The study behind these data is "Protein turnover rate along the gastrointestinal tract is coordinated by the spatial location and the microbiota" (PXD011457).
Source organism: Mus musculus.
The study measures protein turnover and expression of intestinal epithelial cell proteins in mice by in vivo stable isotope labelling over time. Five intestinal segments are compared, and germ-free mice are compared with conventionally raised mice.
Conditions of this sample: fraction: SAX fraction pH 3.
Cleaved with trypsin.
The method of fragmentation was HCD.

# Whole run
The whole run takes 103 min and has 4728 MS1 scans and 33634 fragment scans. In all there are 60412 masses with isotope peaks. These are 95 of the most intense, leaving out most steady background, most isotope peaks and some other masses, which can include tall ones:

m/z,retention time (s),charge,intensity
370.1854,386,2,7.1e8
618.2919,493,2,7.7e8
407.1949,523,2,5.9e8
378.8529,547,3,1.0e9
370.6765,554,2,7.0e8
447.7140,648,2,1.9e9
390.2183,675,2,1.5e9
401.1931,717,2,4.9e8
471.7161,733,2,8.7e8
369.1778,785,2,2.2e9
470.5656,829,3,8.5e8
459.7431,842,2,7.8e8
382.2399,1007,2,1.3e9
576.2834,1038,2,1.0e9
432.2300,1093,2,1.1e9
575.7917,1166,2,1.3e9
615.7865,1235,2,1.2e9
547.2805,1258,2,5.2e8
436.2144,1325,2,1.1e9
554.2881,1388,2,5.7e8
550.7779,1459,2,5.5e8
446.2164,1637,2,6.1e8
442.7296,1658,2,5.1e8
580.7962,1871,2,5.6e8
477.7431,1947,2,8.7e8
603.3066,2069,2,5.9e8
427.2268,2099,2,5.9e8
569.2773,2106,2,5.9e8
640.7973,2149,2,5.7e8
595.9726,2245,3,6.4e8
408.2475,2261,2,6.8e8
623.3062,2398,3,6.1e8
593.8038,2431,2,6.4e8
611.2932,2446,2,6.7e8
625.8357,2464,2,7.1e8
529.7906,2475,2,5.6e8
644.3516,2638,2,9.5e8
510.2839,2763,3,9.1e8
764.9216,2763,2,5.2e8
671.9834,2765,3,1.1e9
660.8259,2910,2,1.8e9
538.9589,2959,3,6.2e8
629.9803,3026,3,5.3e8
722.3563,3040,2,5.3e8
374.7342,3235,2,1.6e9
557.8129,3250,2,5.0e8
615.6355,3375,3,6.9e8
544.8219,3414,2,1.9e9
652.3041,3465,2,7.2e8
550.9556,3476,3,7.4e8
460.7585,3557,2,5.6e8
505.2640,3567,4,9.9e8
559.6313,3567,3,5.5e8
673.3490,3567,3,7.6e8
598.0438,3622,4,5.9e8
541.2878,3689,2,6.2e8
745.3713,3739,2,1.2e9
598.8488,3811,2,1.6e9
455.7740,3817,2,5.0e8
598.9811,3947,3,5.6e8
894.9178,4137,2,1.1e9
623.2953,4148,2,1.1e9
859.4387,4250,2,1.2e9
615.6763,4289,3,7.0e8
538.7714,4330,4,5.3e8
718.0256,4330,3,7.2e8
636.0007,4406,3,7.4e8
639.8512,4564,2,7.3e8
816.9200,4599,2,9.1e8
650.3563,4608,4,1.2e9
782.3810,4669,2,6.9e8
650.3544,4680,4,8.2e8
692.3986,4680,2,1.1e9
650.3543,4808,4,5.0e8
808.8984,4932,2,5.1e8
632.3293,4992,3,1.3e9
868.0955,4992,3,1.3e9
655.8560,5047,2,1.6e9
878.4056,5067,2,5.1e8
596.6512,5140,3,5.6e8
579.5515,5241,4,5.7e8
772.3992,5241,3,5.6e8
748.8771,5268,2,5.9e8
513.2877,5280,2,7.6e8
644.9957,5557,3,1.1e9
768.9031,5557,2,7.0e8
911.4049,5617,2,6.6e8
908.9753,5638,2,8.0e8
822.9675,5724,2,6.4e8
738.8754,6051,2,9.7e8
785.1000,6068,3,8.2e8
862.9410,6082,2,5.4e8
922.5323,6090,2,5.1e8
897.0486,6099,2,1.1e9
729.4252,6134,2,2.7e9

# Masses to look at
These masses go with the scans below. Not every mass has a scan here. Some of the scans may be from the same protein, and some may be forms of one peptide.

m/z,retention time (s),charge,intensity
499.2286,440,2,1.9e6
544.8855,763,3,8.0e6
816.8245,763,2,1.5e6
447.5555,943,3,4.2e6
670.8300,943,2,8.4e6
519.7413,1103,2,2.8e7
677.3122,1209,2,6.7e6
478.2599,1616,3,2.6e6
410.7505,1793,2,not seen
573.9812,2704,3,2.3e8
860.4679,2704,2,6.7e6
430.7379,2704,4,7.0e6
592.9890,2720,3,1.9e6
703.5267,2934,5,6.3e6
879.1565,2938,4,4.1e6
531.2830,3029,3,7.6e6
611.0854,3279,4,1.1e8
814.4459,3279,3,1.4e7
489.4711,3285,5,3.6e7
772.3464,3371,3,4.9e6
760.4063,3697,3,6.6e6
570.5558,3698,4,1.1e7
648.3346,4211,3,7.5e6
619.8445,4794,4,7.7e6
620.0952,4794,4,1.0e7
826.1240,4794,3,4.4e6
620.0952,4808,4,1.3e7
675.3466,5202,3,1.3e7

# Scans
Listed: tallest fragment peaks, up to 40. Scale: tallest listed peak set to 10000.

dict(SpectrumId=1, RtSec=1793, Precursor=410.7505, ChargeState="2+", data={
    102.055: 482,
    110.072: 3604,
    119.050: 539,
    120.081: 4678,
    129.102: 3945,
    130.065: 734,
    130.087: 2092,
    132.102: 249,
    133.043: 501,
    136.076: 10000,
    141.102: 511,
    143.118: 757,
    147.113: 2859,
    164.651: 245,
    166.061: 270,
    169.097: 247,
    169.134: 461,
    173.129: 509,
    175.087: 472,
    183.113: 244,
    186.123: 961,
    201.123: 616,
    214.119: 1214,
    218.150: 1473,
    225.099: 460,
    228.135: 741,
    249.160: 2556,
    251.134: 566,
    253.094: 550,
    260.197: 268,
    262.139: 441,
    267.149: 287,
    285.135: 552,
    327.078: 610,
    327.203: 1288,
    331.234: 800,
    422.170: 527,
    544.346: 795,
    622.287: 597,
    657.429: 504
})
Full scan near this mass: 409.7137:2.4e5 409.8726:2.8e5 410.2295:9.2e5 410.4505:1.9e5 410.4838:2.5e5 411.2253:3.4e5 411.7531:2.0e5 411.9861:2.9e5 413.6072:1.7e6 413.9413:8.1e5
Top hit: YLNVLAK
Conf.: secure, 99%
Protein: Isoform Cas-A of Breast cancer anti-estrogen resistance protein 1 (Bcar1, Q61140-2) (or a close relative)
Marked peaks:
y1-H2O+: 129.102
y1-NH3+: 130.087
immonium Y: 136.076
y1+: 147.113
int NV-CO: 186.123
y2-NH3+: 201.123
int NV: 214.119
y2+: 218.150
int LN: 228.135
a2+: 249.160
int LNV: 327.203
y3+: 331.234
y5+: 544.346
y6+: 657.429

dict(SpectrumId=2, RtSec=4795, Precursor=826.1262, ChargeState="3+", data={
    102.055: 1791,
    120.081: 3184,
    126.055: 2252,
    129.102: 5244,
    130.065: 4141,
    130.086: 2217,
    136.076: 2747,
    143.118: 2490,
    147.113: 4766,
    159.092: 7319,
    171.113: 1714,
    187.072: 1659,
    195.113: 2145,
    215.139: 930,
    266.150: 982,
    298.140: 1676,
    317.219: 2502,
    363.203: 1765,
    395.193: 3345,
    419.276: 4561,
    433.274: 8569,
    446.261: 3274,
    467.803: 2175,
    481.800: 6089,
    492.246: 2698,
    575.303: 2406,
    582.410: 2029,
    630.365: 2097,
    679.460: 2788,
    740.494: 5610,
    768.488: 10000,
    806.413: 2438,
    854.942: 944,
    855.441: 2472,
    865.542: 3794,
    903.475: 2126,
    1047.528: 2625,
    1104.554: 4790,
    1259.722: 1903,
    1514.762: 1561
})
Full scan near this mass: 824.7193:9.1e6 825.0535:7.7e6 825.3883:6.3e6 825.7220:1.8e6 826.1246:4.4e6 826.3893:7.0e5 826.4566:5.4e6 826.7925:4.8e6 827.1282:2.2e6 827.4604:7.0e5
Top hit: KLRIAWPPPAELGGSGSALEEGIK
Conf.: secure, 99%
Protein: LIM domain and actin-binding protein 1 (Lima1, Q9ERG0)
Marked peaks:
immonium E: 102.055
y1-H2O+: 129.102
y1-NH3+: 130.086
int LG-CO: 143.118
y1+: 147.113
immonium W: 159.092
int LG: 171.113
int EG: 187.072
int PP: 195.113
int PPA: 266.150
int PAE: 298.140
y3+: 317.219
int PPPA: 363.203
int PPAE: 395.193
b7++: 433.274
y4+: 446.261
b8++: 481.800
int PPPAE: 492.246
y5+: 575.303
b5+: 582.410
b11++: 630.365
a6+: 740.494
b6+: 768.488
y17++: 806.413
y18++: 854.942
b7+: 865.542
y9+: 903.475
y11+: 1047.528
y12+: 1104.554
b11+: 1259.722
y16+: 1514.762

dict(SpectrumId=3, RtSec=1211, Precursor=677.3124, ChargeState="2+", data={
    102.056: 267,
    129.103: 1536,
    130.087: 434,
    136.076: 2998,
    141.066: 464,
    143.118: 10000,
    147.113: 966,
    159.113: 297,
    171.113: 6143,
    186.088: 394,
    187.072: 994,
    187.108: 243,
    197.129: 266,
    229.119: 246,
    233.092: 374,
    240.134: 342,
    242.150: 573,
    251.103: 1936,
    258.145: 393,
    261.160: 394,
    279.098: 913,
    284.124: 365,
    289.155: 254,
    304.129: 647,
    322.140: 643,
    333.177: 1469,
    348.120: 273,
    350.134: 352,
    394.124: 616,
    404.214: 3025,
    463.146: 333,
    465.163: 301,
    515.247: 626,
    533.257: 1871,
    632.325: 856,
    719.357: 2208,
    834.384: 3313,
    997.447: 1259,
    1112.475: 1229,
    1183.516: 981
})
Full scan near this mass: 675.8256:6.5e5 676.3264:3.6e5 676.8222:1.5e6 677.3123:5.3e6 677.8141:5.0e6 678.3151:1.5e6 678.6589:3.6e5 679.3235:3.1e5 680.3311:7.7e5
Top hit: AVAN(+0.98)YDSVEAGEK
Conf.: secure, 99%
Protein: Peroxisomal multifunctional enzyme type 2 (Hsd17b4, P51660)
Marked peaks:
immonium E: 102.056
y1-H2O+: 129.103
y1-NH3+: 130.087
immonium Y: 136.076
a2+: 143.118
y1+: 147.113
int SV-CO: 159.113
b2+: 171.113
int AN(+0.98): 187.072
int SV: 187.108
int VE: 229.119
b3+: 242.150
int N(+0.98)Y-CO: 251.103
y2-H2O+: 258.145
int N(+0.98)Y: 279.098
y3+: 333.177
int AN(+0.98)Y: 350.134
int N(+0.98)YD: 394.124
y4+: 404.214
int AN(+0.98)YD: 465.163
y5-H2O+: 515.247
y5+: 533.257
y6+: 632.325
y7+: 719.357
y8+: 834.384
y9+: 997.447
y10+: 1112.475
y11+: 1183.516

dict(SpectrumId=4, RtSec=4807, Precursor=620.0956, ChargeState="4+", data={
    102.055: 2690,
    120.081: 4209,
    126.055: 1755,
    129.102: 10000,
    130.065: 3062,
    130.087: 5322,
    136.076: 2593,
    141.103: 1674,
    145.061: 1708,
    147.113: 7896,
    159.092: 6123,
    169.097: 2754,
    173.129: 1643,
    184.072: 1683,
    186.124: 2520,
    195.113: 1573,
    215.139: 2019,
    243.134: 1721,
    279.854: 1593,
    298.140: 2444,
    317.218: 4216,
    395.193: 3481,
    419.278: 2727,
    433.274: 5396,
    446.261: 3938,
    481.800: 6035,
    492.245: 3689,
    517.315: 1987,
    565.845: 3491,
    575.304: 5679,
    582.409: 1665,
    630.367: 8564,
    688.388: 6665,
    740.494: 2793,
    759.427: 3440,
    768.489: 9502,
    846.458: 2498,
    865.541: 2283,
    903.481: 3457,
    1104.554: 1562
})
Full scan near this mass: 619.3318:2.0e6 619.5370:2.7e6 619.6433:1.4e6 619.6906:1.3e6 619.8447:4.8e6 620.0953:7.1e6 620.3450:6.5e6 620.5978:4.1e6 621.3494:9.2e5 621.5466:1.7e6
Top hit: KLRIAWPPPAELGGSGSALEEGIK isolated at M+1
Conf.: secure, 99%
Protein: LIM domain and actin-binding protein 1 (Lima1, Q9ERG0)
Marked peaks:
immonium E: 102.055
y1-H2O+: 129.102
y1-NH3+: 130.087
int PA-CO: 141.103
int GS: 145.061
y1+: 147.113
immonium W: 159.092
int PA: 169.097
int PP: 195.113
int EL-CO: 215.139
int EL: 243.134
int PAE: 298.140
y3+: 317.218
int PPAE: 395.193
b7++: 433.274
y4+: 446.261
b8++: 481.800
int PPPAE: 492.245
b10++: 565.845
y5+: 575.304
b5+: 582.409
b11++: 630.367
y6+: 688.388
a6+: 740.494
y7+: 759.427
b6+: 768.489
y8+: 846.458
b7+: 865.541
y9+: 903.481
y12+: 1104.554

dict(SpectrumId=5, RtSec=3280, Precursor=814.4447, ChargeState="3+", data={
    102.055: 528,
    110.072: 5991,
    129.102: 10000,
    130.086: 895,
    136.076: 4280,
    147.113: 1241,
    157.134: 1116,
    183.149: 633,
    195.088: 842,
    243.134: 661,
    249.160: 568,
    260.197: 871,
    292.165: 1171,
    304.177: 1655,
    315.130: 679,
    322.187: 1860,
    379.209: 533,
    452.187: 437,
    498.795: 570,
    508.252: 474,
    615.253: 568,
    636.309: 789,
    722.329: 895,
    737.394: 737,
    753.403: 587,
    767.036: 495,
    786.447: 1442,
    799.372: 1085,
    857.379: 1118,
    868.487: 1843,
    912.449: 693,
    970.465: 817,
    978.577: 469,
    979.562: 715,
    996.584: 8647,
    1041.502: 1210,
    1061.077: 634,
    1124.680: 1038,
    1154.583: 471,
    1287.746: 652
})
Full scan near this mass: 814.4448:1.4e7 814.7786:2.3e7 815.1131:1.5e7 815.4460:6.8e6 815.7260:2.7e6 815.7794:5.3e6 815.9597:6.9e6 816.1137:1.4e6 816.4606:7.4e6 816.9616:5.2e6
Top hit: ALHGEQYLELYKPLPRSGELK
Conf.: secure, 99%
Protein: Peroxisomal multifunctional enzyme type 2 (Hsd17b4, P51660)
Marked peaks:
immonium E: 102.055
immonium H: 110.072
y1-H2O+: 129.102
y1-NH3+: 130.086
immonium Y: 136.076
y1+: 147.113
a2+: 157.134
int HG: 195.088
int LE: 243.134
y2+: 260.197
int YK: 292.165
b3-H2O+: 304.177
int GEQ: 315.130
b3+: 322.187
b4+: 379.209
int HGEQ: 452.187
y9++: 498.795
b5+: 508.252
b6+: 636.309
y7+: 786.447
b7+: 799.372
b8+: 912.449
y9-H2O+: 978.577
y9-NH3+: 979.562
y9+: 996.584
b9+: 1041.502
y10+: 1124.680
b10+: 1154.583
y11+: 1287.746

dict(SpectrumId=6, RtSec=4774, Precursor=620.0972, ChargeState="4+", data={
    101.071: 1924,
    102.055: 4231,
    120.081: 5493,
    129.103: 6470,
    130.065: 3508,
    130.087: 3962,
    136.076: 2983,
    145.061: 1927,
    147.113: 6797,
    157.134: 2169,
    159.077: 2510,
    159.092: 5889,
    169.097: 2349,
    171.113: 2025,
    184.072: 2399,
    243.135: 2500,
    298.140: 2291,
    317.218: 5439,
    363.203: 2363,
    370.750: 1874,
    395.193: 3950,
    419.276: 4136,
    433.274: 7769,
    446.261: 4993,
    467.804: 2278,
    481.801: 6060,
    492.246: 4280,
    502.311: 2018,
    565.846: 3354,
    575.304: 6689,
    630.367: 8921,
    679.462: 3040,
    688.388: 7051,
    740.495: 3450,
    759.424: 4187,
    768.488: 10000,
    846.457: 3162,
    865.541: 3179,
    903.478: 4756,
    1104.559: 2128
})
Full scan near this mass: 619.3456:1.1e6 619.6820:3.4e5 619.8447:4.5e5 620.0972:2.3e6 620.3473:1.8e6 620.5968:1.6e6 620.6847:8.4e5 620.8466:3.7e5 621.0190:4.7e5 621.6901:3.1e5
Top hit: KLRIAWPPPAELGGSGSALEEGIK isolated at M+1
Conf.: secure, 99%
Protein: LIM domain and actin-binding protein 1 (Lima1, Q9ERG0)
Marked peaks:
immonium E: 102.055
y1-H2O+: 129.103
y1-NH3+: 130.087
int GS: 145.061
y1+: 147.113
int SA: 159.077
immonium W: 159.092
int PA: 169.097
int LG: 171.113
int EL: 243.135
int PAE: 298.140
y3+: 317.218
int PPPA: 363.203
int PPAE: 395.193
b7++: 433.274
y4+: 446.261
b8++: 481.801
int PPPAE: 492.246
b10++: 565.846
y5+: 575.304
b11++: 630.367
y6+: 688.388
a6+: 740.495
y7+: 759.424
b6+: 768.488
y8+: 846.457
b7+: 865.541
y9+: 903.478
y12+: 1104.559

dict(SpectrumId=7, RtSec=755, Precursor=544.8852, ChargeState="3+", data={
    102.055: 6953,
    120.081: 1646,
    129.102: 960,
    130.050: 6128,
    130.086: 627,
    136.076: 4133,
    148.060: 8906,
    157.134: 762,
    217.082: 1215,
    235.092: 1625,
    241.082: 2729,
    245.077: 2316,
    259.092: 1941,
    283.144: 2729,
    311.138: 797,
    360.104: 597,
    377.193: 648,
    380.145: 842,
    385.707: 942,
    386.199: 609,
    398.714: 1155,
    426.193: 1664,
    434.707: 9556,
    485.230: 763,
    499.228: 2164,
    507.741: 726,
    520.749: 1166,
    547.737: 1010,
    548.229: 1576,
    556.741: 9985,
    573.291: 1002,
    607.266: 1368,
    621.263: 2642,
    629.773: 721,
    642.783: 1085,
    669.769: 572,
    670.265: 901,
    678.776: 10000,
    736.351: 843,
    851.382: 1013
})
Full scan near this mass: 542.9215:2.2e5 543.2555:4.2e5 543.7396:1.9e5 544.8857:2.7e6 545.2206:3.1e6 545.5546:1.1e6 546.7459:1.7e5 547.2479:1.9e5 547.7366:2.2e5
Top hit: RNRYYDEDEDEE
Conf.: secure, 99%
Protein: LIM domain and actin-binding protein 1 (Lima1, Q9ERG0)
Marked peaks:
immonium E: 102.055
y1-H2O+: 130.050
immonium Y: 136.076
y1+: 148.060
int DE-CO: 217.082
int DE: 245.077
y2-H2O+: 259.092
int DED: 360.104
b5++: 377.193
b6-NH3++: 426.193
b6++: 434.707
b7++: 499.228
b8-H2O++: 547.737
b8-NH3++: 548.229
b8++: 556.741
b4-NH3+: 573.291
b9++: 621.263
b10-H2O++: 669.769
b10-NH3++: 670.265
b10++: 678.776
b5-NH3+: 736.351
b6-NH3+: 851.382

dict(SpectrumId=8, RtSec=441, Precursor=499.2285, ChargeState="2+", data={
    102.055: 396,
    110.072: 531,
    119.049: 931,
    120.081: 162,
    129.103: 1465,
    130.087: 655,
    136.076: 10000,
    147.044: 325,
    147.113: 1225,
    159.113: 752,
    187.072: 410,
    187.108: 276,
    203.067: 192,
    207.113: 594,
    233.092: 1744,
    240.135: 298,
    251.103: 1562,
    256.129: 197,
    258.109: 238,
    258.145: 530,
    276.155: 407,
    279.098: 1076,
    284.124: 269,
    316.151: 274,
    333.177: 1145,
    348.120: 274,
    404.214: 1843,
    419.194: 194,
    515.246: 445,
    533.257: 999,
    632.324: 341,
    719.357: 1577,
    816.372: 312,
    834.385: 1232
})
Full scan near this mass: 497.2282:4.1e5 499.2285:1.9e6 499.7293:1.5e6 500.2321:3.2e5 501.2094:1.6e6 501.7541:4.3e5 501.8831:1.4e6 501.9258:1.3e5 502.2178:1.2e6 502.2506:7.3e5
Relative to scan 3, this peptide measures about 356.17 Da lighter. The peaks in common include that scan's y1+, y3+, y4+, y5+, y6+, y7+ and y8+.
Top hit: YDSVEAGEK
Conf.: secure, 99%
Protein: Peroxisomal multifunctional enzyme type 2 (Hsd17b4, P51660)
Marked peaks:
immonium E: 102.055
y1-H2O+: 129.103
y1-NH3+: 130.087
immonium Y: 136.076
y1+: 147.113
int SV-CO: 159.113
int GE: 187.072
int SV: 187.108
int DS: 203.067
a2+: 251.103
int EAG: 258.109
y2-H2O+: 258.145
y2+: 276.155
b2+: 279.098
y3-NH3+: 316.151
y3+: 333.177
b3-H2O+: 348.120
y4+: 404.214
y5-H2O+: 515.246
y5+: 533.257
y6+: 632.324
y7+: 719.357
y8-H2O+: 816.372
y8+: 834.385

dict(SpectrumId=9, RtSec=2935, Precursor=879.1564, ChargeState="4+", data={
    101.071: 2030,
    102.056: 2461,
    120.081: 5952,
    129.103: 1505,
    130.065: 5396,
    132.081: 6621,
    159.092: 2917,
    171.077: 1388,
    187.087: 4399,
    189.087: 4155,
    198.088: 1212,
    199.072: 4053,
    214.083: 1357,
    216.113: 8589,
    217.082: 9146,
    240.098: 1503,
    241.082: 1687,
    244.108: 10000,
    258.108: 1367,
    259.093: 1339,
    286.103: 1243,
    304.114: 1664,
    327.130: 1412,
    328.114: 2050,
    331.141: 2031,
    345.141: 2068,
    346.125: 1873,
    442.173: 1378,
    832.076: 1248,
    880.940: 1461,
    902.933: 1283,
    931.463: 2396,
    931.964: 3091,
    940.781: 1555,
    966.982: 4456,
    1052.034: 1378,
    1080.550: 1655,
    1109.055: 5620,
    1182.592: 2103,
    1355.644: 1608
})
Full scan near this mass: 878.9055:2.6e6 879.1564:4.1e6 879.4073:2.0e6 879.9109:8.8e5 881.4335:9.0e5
Top hit: GWSESEQSEEFGGGIATMERKQTENARPSGEK isolated at M+1
Conf.: probable, 90%
Protein: LIM domain and actin-binding protein 1 (Lima1, Q9ERG0)
Marked peaks:
immonium Q: 101.071
immonium E: 102.056
immonium F: 120.081
y1-H2O+: 129.103
immonium W: 159.092
int SE-CO: 189.087
int SE-H2O: 199.072
a2+: 216.113
int SE: 217.082
int EQ-H2O: 240.098
int EE-H2O: 241.082
b2+: 244.108
int EQ: 258.108
int EE: 259.093
int SES-H2O: 286.103
int SES: 304.114
int SEQ-H2O: 327.130
int ESE-H2O: 328.114
b3+: 331.141
int SEQ: 345.141
int ESE: 346.125
b4-H2O+: 442.173
y15++: 880.940
y16++: 931.463
y16++ iso1: 931.964
y17++: 966.982
y19++: 1052.034
y20++: 1080.550
y21++: 1109.055
y22++: 1182.592

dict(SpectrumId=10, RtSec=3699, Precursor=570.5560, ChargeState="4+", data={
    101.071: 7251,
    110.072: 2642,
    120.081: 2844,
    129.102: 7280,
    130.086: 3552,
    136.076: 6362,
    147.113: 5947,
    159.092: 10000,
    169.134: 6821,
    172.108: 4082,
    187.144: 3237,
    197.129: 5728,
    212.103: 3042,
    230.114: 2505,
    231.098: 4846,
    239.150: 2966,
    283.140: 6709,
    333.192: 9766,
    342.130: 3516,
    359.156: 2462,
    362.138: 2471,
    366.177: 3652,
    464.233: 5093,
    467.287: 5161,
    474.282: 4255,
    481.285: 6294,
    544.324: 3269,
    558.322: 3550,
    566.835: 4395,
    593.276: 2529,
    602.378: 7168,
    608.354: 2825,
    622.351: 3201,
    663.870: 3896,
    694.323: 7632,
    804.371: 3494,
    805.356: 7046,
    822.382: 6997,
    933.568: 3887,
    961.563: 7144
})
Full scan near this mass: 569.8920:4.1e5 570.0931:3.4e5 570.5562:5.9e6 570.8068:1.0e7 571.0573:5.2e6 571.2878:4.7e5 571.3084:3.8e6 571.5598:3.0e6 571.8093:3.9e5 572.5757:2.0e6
Top hit: VRFAKPVYPGQTLQTEMWK
Conf.: secure, 99%
Protein: Peroxisomal multifunctional enzyme type 2 (Hsd17b4, P51660)
Marked peaks:
immonium Q: 101.071
b2-NH3++: 120.081
y1-H2O+: 129.102
y1-NH3+: 130.086
immonium Y: 136.076
y1+: 147.113
immonium W: 159.092
int PV-CO: 169.134
int PV: 197.129
int QT-H2O: 212.103
int QT: 230.114
int TE: 231.098
b2-NH3+: 239.150
int PGQ: 283.140
y2+: 333.192
int QTE: 359.156
int TEM: 362.138
y3+: 464.233
b4+: 474.282
b8++: 481.285
b10++: 558.322
y4+: 593.276
b5+: 602.378
b11++: 622.351
b12-H2O++: 663.870
y5+: 694.323
y6-H2O+: 804.371
y6-NH3+: 805.356
y6+: 822.382
a8+: 933.568
b8+: 961.563

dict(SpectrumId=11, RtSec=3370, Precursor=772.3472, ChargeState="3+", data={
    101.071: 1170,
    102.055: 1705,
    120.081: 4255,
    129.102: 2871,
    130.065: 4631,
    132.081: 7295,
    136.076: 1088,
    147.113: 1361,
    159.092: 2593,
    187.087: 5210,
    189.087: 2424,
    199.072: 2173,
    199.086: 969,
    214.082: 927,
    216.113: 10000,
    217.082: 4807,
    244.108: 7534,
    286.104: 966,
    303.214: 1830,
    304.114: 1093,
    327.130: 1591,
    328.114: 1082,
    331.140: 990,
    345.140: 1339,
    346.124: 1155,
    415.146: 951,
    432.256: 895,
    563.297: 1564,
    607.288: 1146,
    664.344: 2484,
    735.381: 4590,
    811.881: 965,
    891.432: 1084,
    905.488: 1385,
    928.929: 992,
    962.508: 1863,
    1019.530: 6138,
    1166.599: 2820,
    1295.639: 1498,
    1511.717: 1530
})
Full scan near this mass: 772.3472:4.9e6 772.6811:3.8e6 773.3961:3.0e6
Top hit: GWSESEQSEEFGGGIATMERK
Conf.: secure, 99%
Protein: LIM domain and actin-binding protein 1 (Lima1, Q9ERG0)
Marked peaks:
immonium Q: 101.071
immonium E: 102.055
immonium F: 120.081
y1-H2O+: 129.102
y1+: 147.113
immonium W: 159.092
int SE-CO: 189.087
int SE-H2O: 199.072
a2+: 216.113
int SE: 217.082
b2+: 244.108
int SES-H2O: 286.104
y2+: 303.214
int SES: 304.114
int SEQ-H2O: 327.130
int ESE-H2O: 328.114
b3+: 331.140
int SEQ: 345.140
int ESE: 346.124
y3+: 432.256
y4+: 563.297
y5+: 664.344
y6+: 735.381
y15-NH3++: 811.881
y8+: 905.488
y9+: 962.508
y10+: 1019.530
y11+: 1166.599
y12+: 1295.639
y14+: 1511.717

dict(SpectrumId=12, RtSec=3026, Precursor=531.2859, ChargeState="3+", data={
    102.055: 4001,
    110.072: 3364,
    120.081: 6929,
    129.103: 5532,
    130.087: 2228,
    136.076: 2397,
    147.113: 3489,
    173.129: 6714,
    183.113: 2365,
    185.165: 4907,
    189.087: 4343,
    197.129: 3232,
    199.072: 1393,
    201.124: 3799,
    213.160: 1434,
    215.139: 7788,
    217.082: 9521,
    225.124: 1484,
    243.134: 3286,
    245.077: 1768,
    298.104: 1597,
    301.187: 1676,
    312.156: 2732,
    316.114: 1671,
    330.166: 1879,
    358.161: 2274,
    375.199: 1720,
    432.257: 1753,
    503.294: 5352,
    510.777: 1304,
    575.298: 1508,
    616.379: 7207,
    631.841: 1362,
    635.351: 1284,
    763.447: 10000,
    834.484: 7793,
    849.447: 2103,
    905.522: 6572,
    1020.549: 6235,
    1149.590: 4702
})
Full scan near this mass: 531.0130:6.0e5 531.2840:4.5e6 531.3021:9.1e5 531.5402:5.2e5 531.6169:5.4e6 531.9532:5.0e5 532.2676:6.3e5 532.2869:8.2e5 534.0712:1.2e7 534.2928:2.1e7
Top hit: ISEIEDAAFLAREK
Conf.: probable, 90%
Protein: Erlin-2 (Erlin2, Q8BFZ9) (or a close relative)
Marked peaks:
immonium E: 102.055
immonium F: 120.081
y1-H2O+: 129.103
y1-NH3+: 130.087
y1+: 147.113
a2+: 173.129
b2-H2O+: 183.113
int SE-CO: 189.087
int SE-H2O: 199.072
b2+: 201.124
int EI-CO: 215.139
int SE: 217.082
int EI-H2O: 225.124
int EI: 243.134
int ED: 245.077
int EDA-H2O: 298.104
b3-H2O+: 312.156
int EDA: 316.114
b3+: 330.166
int IED: 358.161
y3+: 432.257
y4+: 503.294
y9++: 510.777
y10++: 575.298
y5+: 616.379
y11++: 631.841
y6+: 763.447
y7+: 834.484
y8+: 905.522
y9+: 1020.549
y10+: 1149.590

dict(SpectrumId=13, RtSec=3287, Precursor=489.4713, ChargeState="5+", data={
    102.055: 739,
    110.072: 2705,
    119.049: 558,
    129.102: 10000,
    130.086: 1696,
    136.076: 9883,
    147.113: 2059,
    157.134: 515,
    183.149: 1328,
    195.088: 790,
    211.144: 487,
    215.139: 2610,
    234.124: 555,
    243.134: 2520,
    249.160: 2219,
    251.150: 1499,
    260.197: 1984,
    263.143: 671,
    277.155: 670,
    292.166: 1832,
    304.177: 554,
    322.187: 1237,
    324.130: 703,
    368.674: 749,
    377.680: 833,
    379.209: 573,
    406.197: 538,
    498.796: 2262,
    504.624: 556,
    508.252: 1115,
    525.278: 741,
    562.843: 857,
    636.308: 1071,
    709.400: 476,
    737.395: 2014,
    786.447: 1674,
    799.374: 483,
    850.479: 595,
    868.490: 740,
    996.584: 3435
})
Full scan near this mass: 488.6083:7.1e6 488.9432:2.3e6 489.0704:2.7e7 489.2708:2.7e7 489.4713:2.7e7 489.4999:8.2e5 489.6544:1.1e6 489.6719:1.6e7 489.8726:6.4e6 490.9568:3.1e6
Top hit: ALHGEQYLELYKPLPRSGELK isolated at M+2
Conf.: secure, 99%
Protein: Peroxisomal multifunctional enzyme type 2 (Hsd17b4, P51660)
Marked peaks:
immonium E: 102.055
immonium H: 110.072
y1-H2O+: 129.102
y1-NH3+: 130.086
immonium Y: 136.076
y1+: 147.113
a2+: 157.134
int PL-CO: 183.149
int HG: 195.088
int PL: 211.144
int LE-CO: 215.139
int LE: 243.134
int YL-CO: 249.160
int LH: 251.150
y2+: 260.197
int YL: 277.155
int YK: 292.166
b3-H2O+: 304.177
b3+: 322.187
int HGE: 324.130
b4+: 379.209
int YLE: 406.197
y9++: 498.796
b5+: 508.252
y10++: 562.843
b6+: 636.308
y7+: 786.447
b7+: 799.374
y9+: 996.584

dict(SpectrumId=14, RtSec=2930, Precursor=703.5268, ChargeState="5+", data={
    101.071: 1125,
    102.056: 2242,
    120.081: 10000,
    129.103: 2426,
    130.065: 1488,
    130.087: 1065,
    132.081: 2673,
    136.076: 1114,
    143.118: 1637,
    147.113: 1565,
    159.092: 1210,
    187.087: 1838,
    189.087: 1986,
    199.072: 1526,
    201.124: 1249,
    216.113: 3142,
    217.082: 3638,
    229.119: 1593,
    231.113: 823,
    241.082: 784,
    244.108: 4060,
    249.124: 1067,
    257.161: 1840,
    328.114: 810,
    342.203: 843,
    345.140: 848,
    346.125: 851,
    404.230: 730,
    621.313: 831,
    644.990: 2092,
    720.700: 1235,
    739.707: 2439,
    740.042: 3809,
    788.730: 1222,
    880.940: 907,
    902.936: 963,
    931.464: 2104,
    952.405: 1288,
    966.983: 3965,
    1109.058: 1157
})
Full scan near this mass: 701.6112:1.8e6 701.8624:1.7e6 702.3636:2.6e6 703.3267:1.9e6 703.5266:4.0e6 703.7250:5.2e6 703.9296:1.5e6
Top hit: GWSESEQSEEFGGGIATMERKQTENARPSGEK isolated at M+1
Conf.: probable, 90%
Protein: LIM domain and actin-binding protein 1 (Lima1, Q9ERG0)
Marked peaks:
immonium Q: 101.071
immonium E: 102.056
immonium F: 120.081
y1-H2O+: 129.103
y1-NH3+: 130.087
y1+: 147.113
immonium W: 159.092
int SE-CO: 189.087
int SE-H2O: 199.072
a2+: 216.113
int SE: 217.082
b2+: 244.108
int KQ: 257.161
int ESE-H2O: 328.114
int SEQ: 345.140
int ESE: 346.125
y16+++: 621.313
y17+++: 644.990
y20+++: 720.700
y21+++: 739.707
y21+++ iso1: 740.042
y22+++: 788.730
y15++: 880.940
y16++: 931.464
y17++: 966.983
y21++: 1109.058

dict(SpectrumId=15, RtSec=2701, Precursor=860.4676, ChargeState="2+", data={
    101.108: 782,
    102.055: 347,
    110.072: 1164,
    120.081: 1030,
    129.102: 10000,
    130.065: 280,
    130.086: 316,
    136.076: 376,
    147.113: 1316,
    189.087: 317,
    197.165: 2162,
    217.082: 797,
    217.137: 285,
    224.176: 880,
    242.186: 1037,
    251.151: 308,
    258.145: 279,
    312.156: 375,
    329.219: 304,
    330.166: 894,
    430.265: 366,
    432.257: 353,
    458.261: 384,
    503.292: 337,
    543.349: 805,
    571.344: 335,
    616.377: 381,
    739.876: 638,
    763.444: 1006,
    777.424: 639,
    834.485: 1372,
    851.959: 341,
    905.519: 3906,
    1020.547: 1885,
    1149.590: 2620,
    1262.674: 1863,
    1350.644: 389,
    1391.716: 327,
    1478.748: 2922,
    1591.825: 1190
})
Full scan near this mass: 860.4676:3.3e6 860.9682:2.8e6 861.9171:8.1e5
Against scan 12, the neutral mass is about 128.08 Da heavier. The peaks in common include that scan's y3+, y4+, y5+, y6+, y7+, y8+, y9+ and y10+. Shifted by that mass: scan 12's b3+ to 458.261 (b4+ here).
Top hit: KISEIEDAAFLAREK
Conf.: secure, 99%
Protein: Erlin-2 (Erlin2, Q8BFZ9)
Marked peaks:
a1+: 101.108
immonium E: 102.055
immonium F: 120.081
y1-H2O+: 129.102
y1-NH3+: 130.086
y1+: 147.113
int SE-CO: 189.087
int SE: 217.082
b2-H2O+: 224.176
b2+: 242.186
y2-H2O+: 258.145
int ISE-H2O: 312.156
b3+: 329.219
int ISE: 330.166
a4+: 430.265
y3+: 432.257
b4+: 458.261
y4+: 503.292
a5+: 543.349
b5+: 571.344
y5+: 616.377
y13++: 739.876
y6+: 763.444
y7+: 834.485
parent-NH3++: 851.959
y8+: 905.519
y9+: 1020.547
y10+: 1149.590
y11+: 1262.674
y12+: 1391.716
y13+: 1478.748
y14+: 1591.825

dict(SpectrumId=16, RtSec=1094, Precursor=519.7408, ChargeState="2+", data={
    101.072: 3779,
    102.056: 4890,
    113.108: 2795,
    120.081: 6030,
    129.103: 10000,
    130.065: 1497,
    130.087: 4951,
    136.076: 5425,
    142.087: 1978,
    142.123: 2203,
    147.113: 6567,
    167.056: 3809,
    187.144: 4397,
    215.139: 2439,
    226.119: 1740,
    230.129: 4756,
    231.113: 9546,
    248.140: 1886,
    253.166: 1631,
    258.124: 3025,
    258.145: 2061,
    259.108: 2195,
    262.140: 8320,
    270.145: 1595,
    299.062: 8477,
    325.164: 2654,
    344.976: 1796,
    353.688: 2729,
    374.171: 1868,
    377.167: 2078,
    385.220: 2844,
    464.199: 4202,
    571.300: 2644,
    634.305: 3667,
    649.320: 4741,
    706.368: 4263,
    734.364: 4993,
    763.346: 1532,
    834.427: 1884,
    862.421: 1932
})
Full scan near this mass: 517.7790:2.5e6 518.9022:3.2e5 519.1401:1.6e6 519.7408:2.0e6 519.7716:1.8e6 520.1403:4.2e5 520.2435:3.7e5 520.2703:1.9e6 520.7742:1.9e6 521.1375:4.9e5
Top hit: QFEGLSDDK
Conf.: secure, 99%
Protein: Erlin-2 (Erlin2, Q8BFZ9)
Marked peaks:
a1+: 101.072
immonium E: 102.056
immonium F: 120.081
y1-H2O+: 129.103
y1-NH3+: 130.087
y1+: 147.113
a2+: 248.140
b2-H2O+: 258.124
int GLS: 258.145
b2-NH3+: 259.108
y2+: 262.140
y3+: 377.167
y4+: 464.199
y6+: 634.305
y7+: 763.346

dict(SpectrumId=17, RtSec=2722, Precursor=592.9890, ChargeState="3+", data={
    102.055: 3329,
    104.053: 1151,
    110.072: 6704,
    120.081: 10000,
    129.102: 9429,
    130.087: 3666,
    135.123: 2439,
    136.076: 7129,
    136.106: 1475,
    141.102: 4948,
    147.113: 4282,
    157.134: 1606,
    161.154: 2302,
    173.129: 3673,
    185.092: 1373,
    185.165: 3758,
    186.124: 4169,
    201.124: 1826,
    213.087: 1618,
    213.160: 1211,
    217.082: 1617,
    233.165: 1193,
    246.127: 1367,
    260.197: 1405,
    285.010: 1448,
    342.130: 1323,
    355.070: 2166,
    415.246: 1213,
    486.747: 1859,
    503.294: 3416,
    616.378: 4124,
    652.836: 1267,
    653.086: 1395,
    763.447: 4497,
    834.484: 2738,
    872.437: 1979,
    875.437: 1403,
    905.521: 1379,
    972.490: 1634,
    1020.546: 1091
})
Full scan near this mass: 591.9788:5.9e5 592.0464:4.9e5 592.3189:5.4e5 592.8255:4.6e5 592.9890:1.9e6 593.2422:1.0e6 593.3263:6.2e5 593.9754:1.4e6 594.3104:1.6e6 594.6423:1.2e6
Relative to scan 15, the neutral mass is about 57.02 Da heavier. Recurring here: scan 15's y1+, y4+, y5+, y6+, y7+, y8+ and y9+.
Top hit: (+57.02)-KISEIEDAAFLAREK
Conf.: uncertain, 50%
Could also be: K(+57.02)ISEIEDAAFLAREK (outside chance, 35%)
Too few site-determining ions to place the modification firmly.
Protein: Erlin-2 (Erlin2, Q8BFZ9)
Marked peaks (best match):
immonium E: 102.055
immonium F: 120.081
y1-H2O+: 129.102
y1-NH3+: 130.087
b2-H2O++: 141.102
y1+: 147.113
int IS-CO: 173.129
b1+: 186.124
int IS: 201.124
int SE: 217.082
y4+: 503.294
y5+: 616.378
y6+: 763.447
y7+: 834.484
b7+: 872.437
y8+: 905.521
y9+: 1020.546

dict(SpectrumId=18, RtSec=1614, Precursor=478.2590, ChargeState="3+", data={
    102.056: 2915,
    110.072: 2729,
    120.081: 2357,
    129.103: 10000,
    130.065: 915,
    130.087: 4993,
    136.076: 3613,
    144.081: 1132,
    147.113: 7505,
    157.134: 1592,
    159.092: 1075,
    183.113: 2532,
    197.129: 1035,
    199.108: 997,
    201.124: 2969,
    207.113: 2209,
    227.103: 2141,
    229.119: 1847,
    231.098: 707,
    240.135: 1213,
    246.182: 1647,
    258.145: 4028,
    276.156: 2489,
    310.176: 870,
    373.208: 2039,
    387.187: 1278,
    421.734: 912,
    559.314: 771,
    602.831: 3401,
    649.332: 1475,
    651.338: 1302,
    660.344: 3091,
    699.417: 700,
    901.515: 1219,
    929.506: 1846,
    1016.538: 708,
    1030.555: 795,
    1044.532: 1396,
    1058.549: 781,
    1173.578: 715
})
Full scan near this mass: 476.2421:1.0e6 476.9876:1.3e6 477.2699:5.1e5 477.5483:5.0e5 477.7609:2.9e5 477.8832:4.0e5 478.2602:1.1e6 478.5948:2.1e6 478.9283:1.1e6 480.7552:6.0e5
Top hit: LDSAARLSLTEEK
Conf.: secure, 99%
Protein: ATP-binding cassette sub-family D member 1 (Abcd1, P48410)
Marked peaks:
immonium E: 102.056
y1-H2O+: 129.103
y1-NH3+: 130.087
y1+: 147.113
a2+: 201.124
b2+: 229.119
y2-H2O+: 258.145
y2+: 276.156
b4+: 387.187
y10++: 559.314
y11++: 602.831
y12-H2O++: 651.338
y12++: 660.344

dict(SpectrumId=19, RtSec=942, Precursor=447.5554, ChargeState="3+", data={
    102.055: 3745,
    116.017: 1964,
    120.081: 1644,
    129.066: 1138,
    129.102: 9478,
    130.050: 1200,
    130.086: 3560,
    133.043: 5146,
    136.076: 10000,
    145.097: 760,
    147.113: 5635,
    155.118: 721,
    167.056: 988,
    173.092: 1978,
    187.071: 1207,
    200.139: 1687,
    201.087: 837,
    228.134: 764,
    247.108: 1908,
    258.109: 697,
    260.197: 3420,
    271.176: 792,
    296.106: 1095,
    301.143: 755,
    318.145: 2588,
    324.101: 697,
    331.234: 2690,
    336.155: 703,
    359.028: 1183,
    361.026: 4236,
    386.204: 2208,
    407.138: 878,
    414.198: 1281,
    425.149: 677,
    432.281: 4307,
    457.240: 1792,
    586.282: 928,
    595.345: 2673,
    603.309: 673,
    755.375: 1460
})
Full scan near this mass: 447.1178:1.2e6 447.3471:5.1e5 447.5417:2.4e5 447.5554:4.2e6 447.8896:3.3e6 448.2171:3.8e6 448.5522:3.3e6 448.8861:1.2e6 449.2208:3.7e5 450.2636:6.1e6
Top hit: AKADAEC(+57.02)YTALK
Conf.: secure, 99%
Protein: Erlin-2 (Erlin2, Q8BFZ9)
Marked peaks:
immonium E: 102.055
y1-H2O+: 129.102
y1-NH3+: 130.086
immonium C(cam): 133.043
immonium Y: 136.076
int TA-CO: 145.097
y1+: 147.113
int TA: 173.092
int AD: 187.071
b2+: 200.139
int AE: 201.087
int ADA: 258.109
y2+: 260.197
b3+: 271.176
int C(+57.02)Y-CO: 296.106
int YTA-H2O: 318.145
int C(+57.02)Y: 324.101
y3+: 331.234
int YTA: 336.155
b4+: 386.204
int C(+57.02)YT-H2O: 407.138
int C(+57.02)YT: 425.149
y4+: 432.281
b5+: 457.240
b6+: 586.282
y5+: 595.345
y6+: 755.375

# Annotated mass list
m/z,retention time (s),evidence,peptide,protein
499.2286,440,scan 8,YDSVEAGEK,Hsd17b4
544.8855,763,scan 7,RNRYYDEDEDEE,Lima1
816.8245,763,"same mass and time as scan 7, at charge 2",RNRYYDEDEDEE,Lima1
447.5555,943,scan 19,AKADAEC(+57.02)YTALK,Erlin2
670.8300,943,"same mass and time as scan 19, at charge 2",AKADAEC(+57.02)YTALK,Erlin2
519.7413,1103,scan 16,QFEGLSDDK,Erlin2
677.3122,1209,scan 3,AVAN(+0.98)YDSVEAGEK,Hsd17b4
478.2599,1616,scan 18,LDSAARLSLTEEK,Abcd1
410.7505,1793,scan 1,YLNVLAK,Bcar1 (or a close relative)
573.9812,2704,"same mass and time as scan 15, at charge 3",KISEIEDAAFLAREK,Erlin2
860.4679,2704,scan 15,KISEIEDAAFLAREK,Erlin2
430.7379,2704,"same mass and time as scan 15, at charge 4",KISEIEDAAFLAREK,Erlin2
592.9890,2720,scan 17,(+57.02)-KISEIEDAAFLAREK (site uncertain),Erlin2
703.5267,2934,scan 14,GWSESEQSEEFGGGIATMERKQTENARPSGEK isolated at M+1,Lima1
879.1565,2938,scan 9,GWSESEQSEEFGGGIATMERKQTENARPSGEK isolated at M+1,Lima1
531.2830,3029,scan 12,ISEIEDAAFLAREK,Erlin2 (or a close relative)
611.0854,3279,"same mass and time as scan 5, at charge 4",ALHGEQYLELYKPLPRSGELK,Hsd17b4
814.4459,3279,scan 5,ALHGEQYLELYKPLPRSGELK,Hsd17b4
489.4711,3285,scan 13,ALHGEQYLELYKPLPRSGELK isolated at M+2,Hsd17b4
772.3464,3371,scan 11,GWSESEQSEEFGGGIATMERK,Lima1
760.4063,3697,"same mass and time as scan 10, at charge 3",VRFAKPVYPGQTLQTEMWK,Hsd17b4
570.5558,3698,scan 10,VRFAKPVYPGQTLQTEMWK,Hsd17b4
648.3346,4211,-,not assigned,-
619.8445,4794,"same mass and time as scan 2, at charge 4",KLRIAWPPPAELGGSGSALEEGIK,Lima1
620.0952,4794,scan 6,KLRIAWPPPAELGGSGSALEEGIK isolated at M+1,Lima1
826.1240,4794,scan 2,KLRIAWPPPAELGGSGSALEEGIK,Lima1
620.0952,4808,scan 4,KLRIAWPPPAELGGSGSALEEGIK isolated at M+1,Lima1
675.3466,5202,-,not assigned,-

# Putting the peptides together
- Scans 2, 4, 6, 7, 9, 11 and 14: 4 peptides of LIM domain and actin-binding protein 1 (Lima1, Q9ERG0). These scans cover residues 525-548, 613-644 and 742-753 of its 753 residues.
- Scans 3, 5, 8, 10 and 13: 4 peptides of Peroxisomal multifunctional enzyme type 2 (Hsd17b4, P51660). These scans cover residues 69-81, 403-423 and 560-578 of its 735 residues.
- Scans 12, 15, 16, 17 and 19: 4 peptides of Erlin-2 (Erlin2, Q8BFZ9). These scans cover residues 241-267 and 315-323 of its 340 residues. 1 of the peptides could also come from a close relative.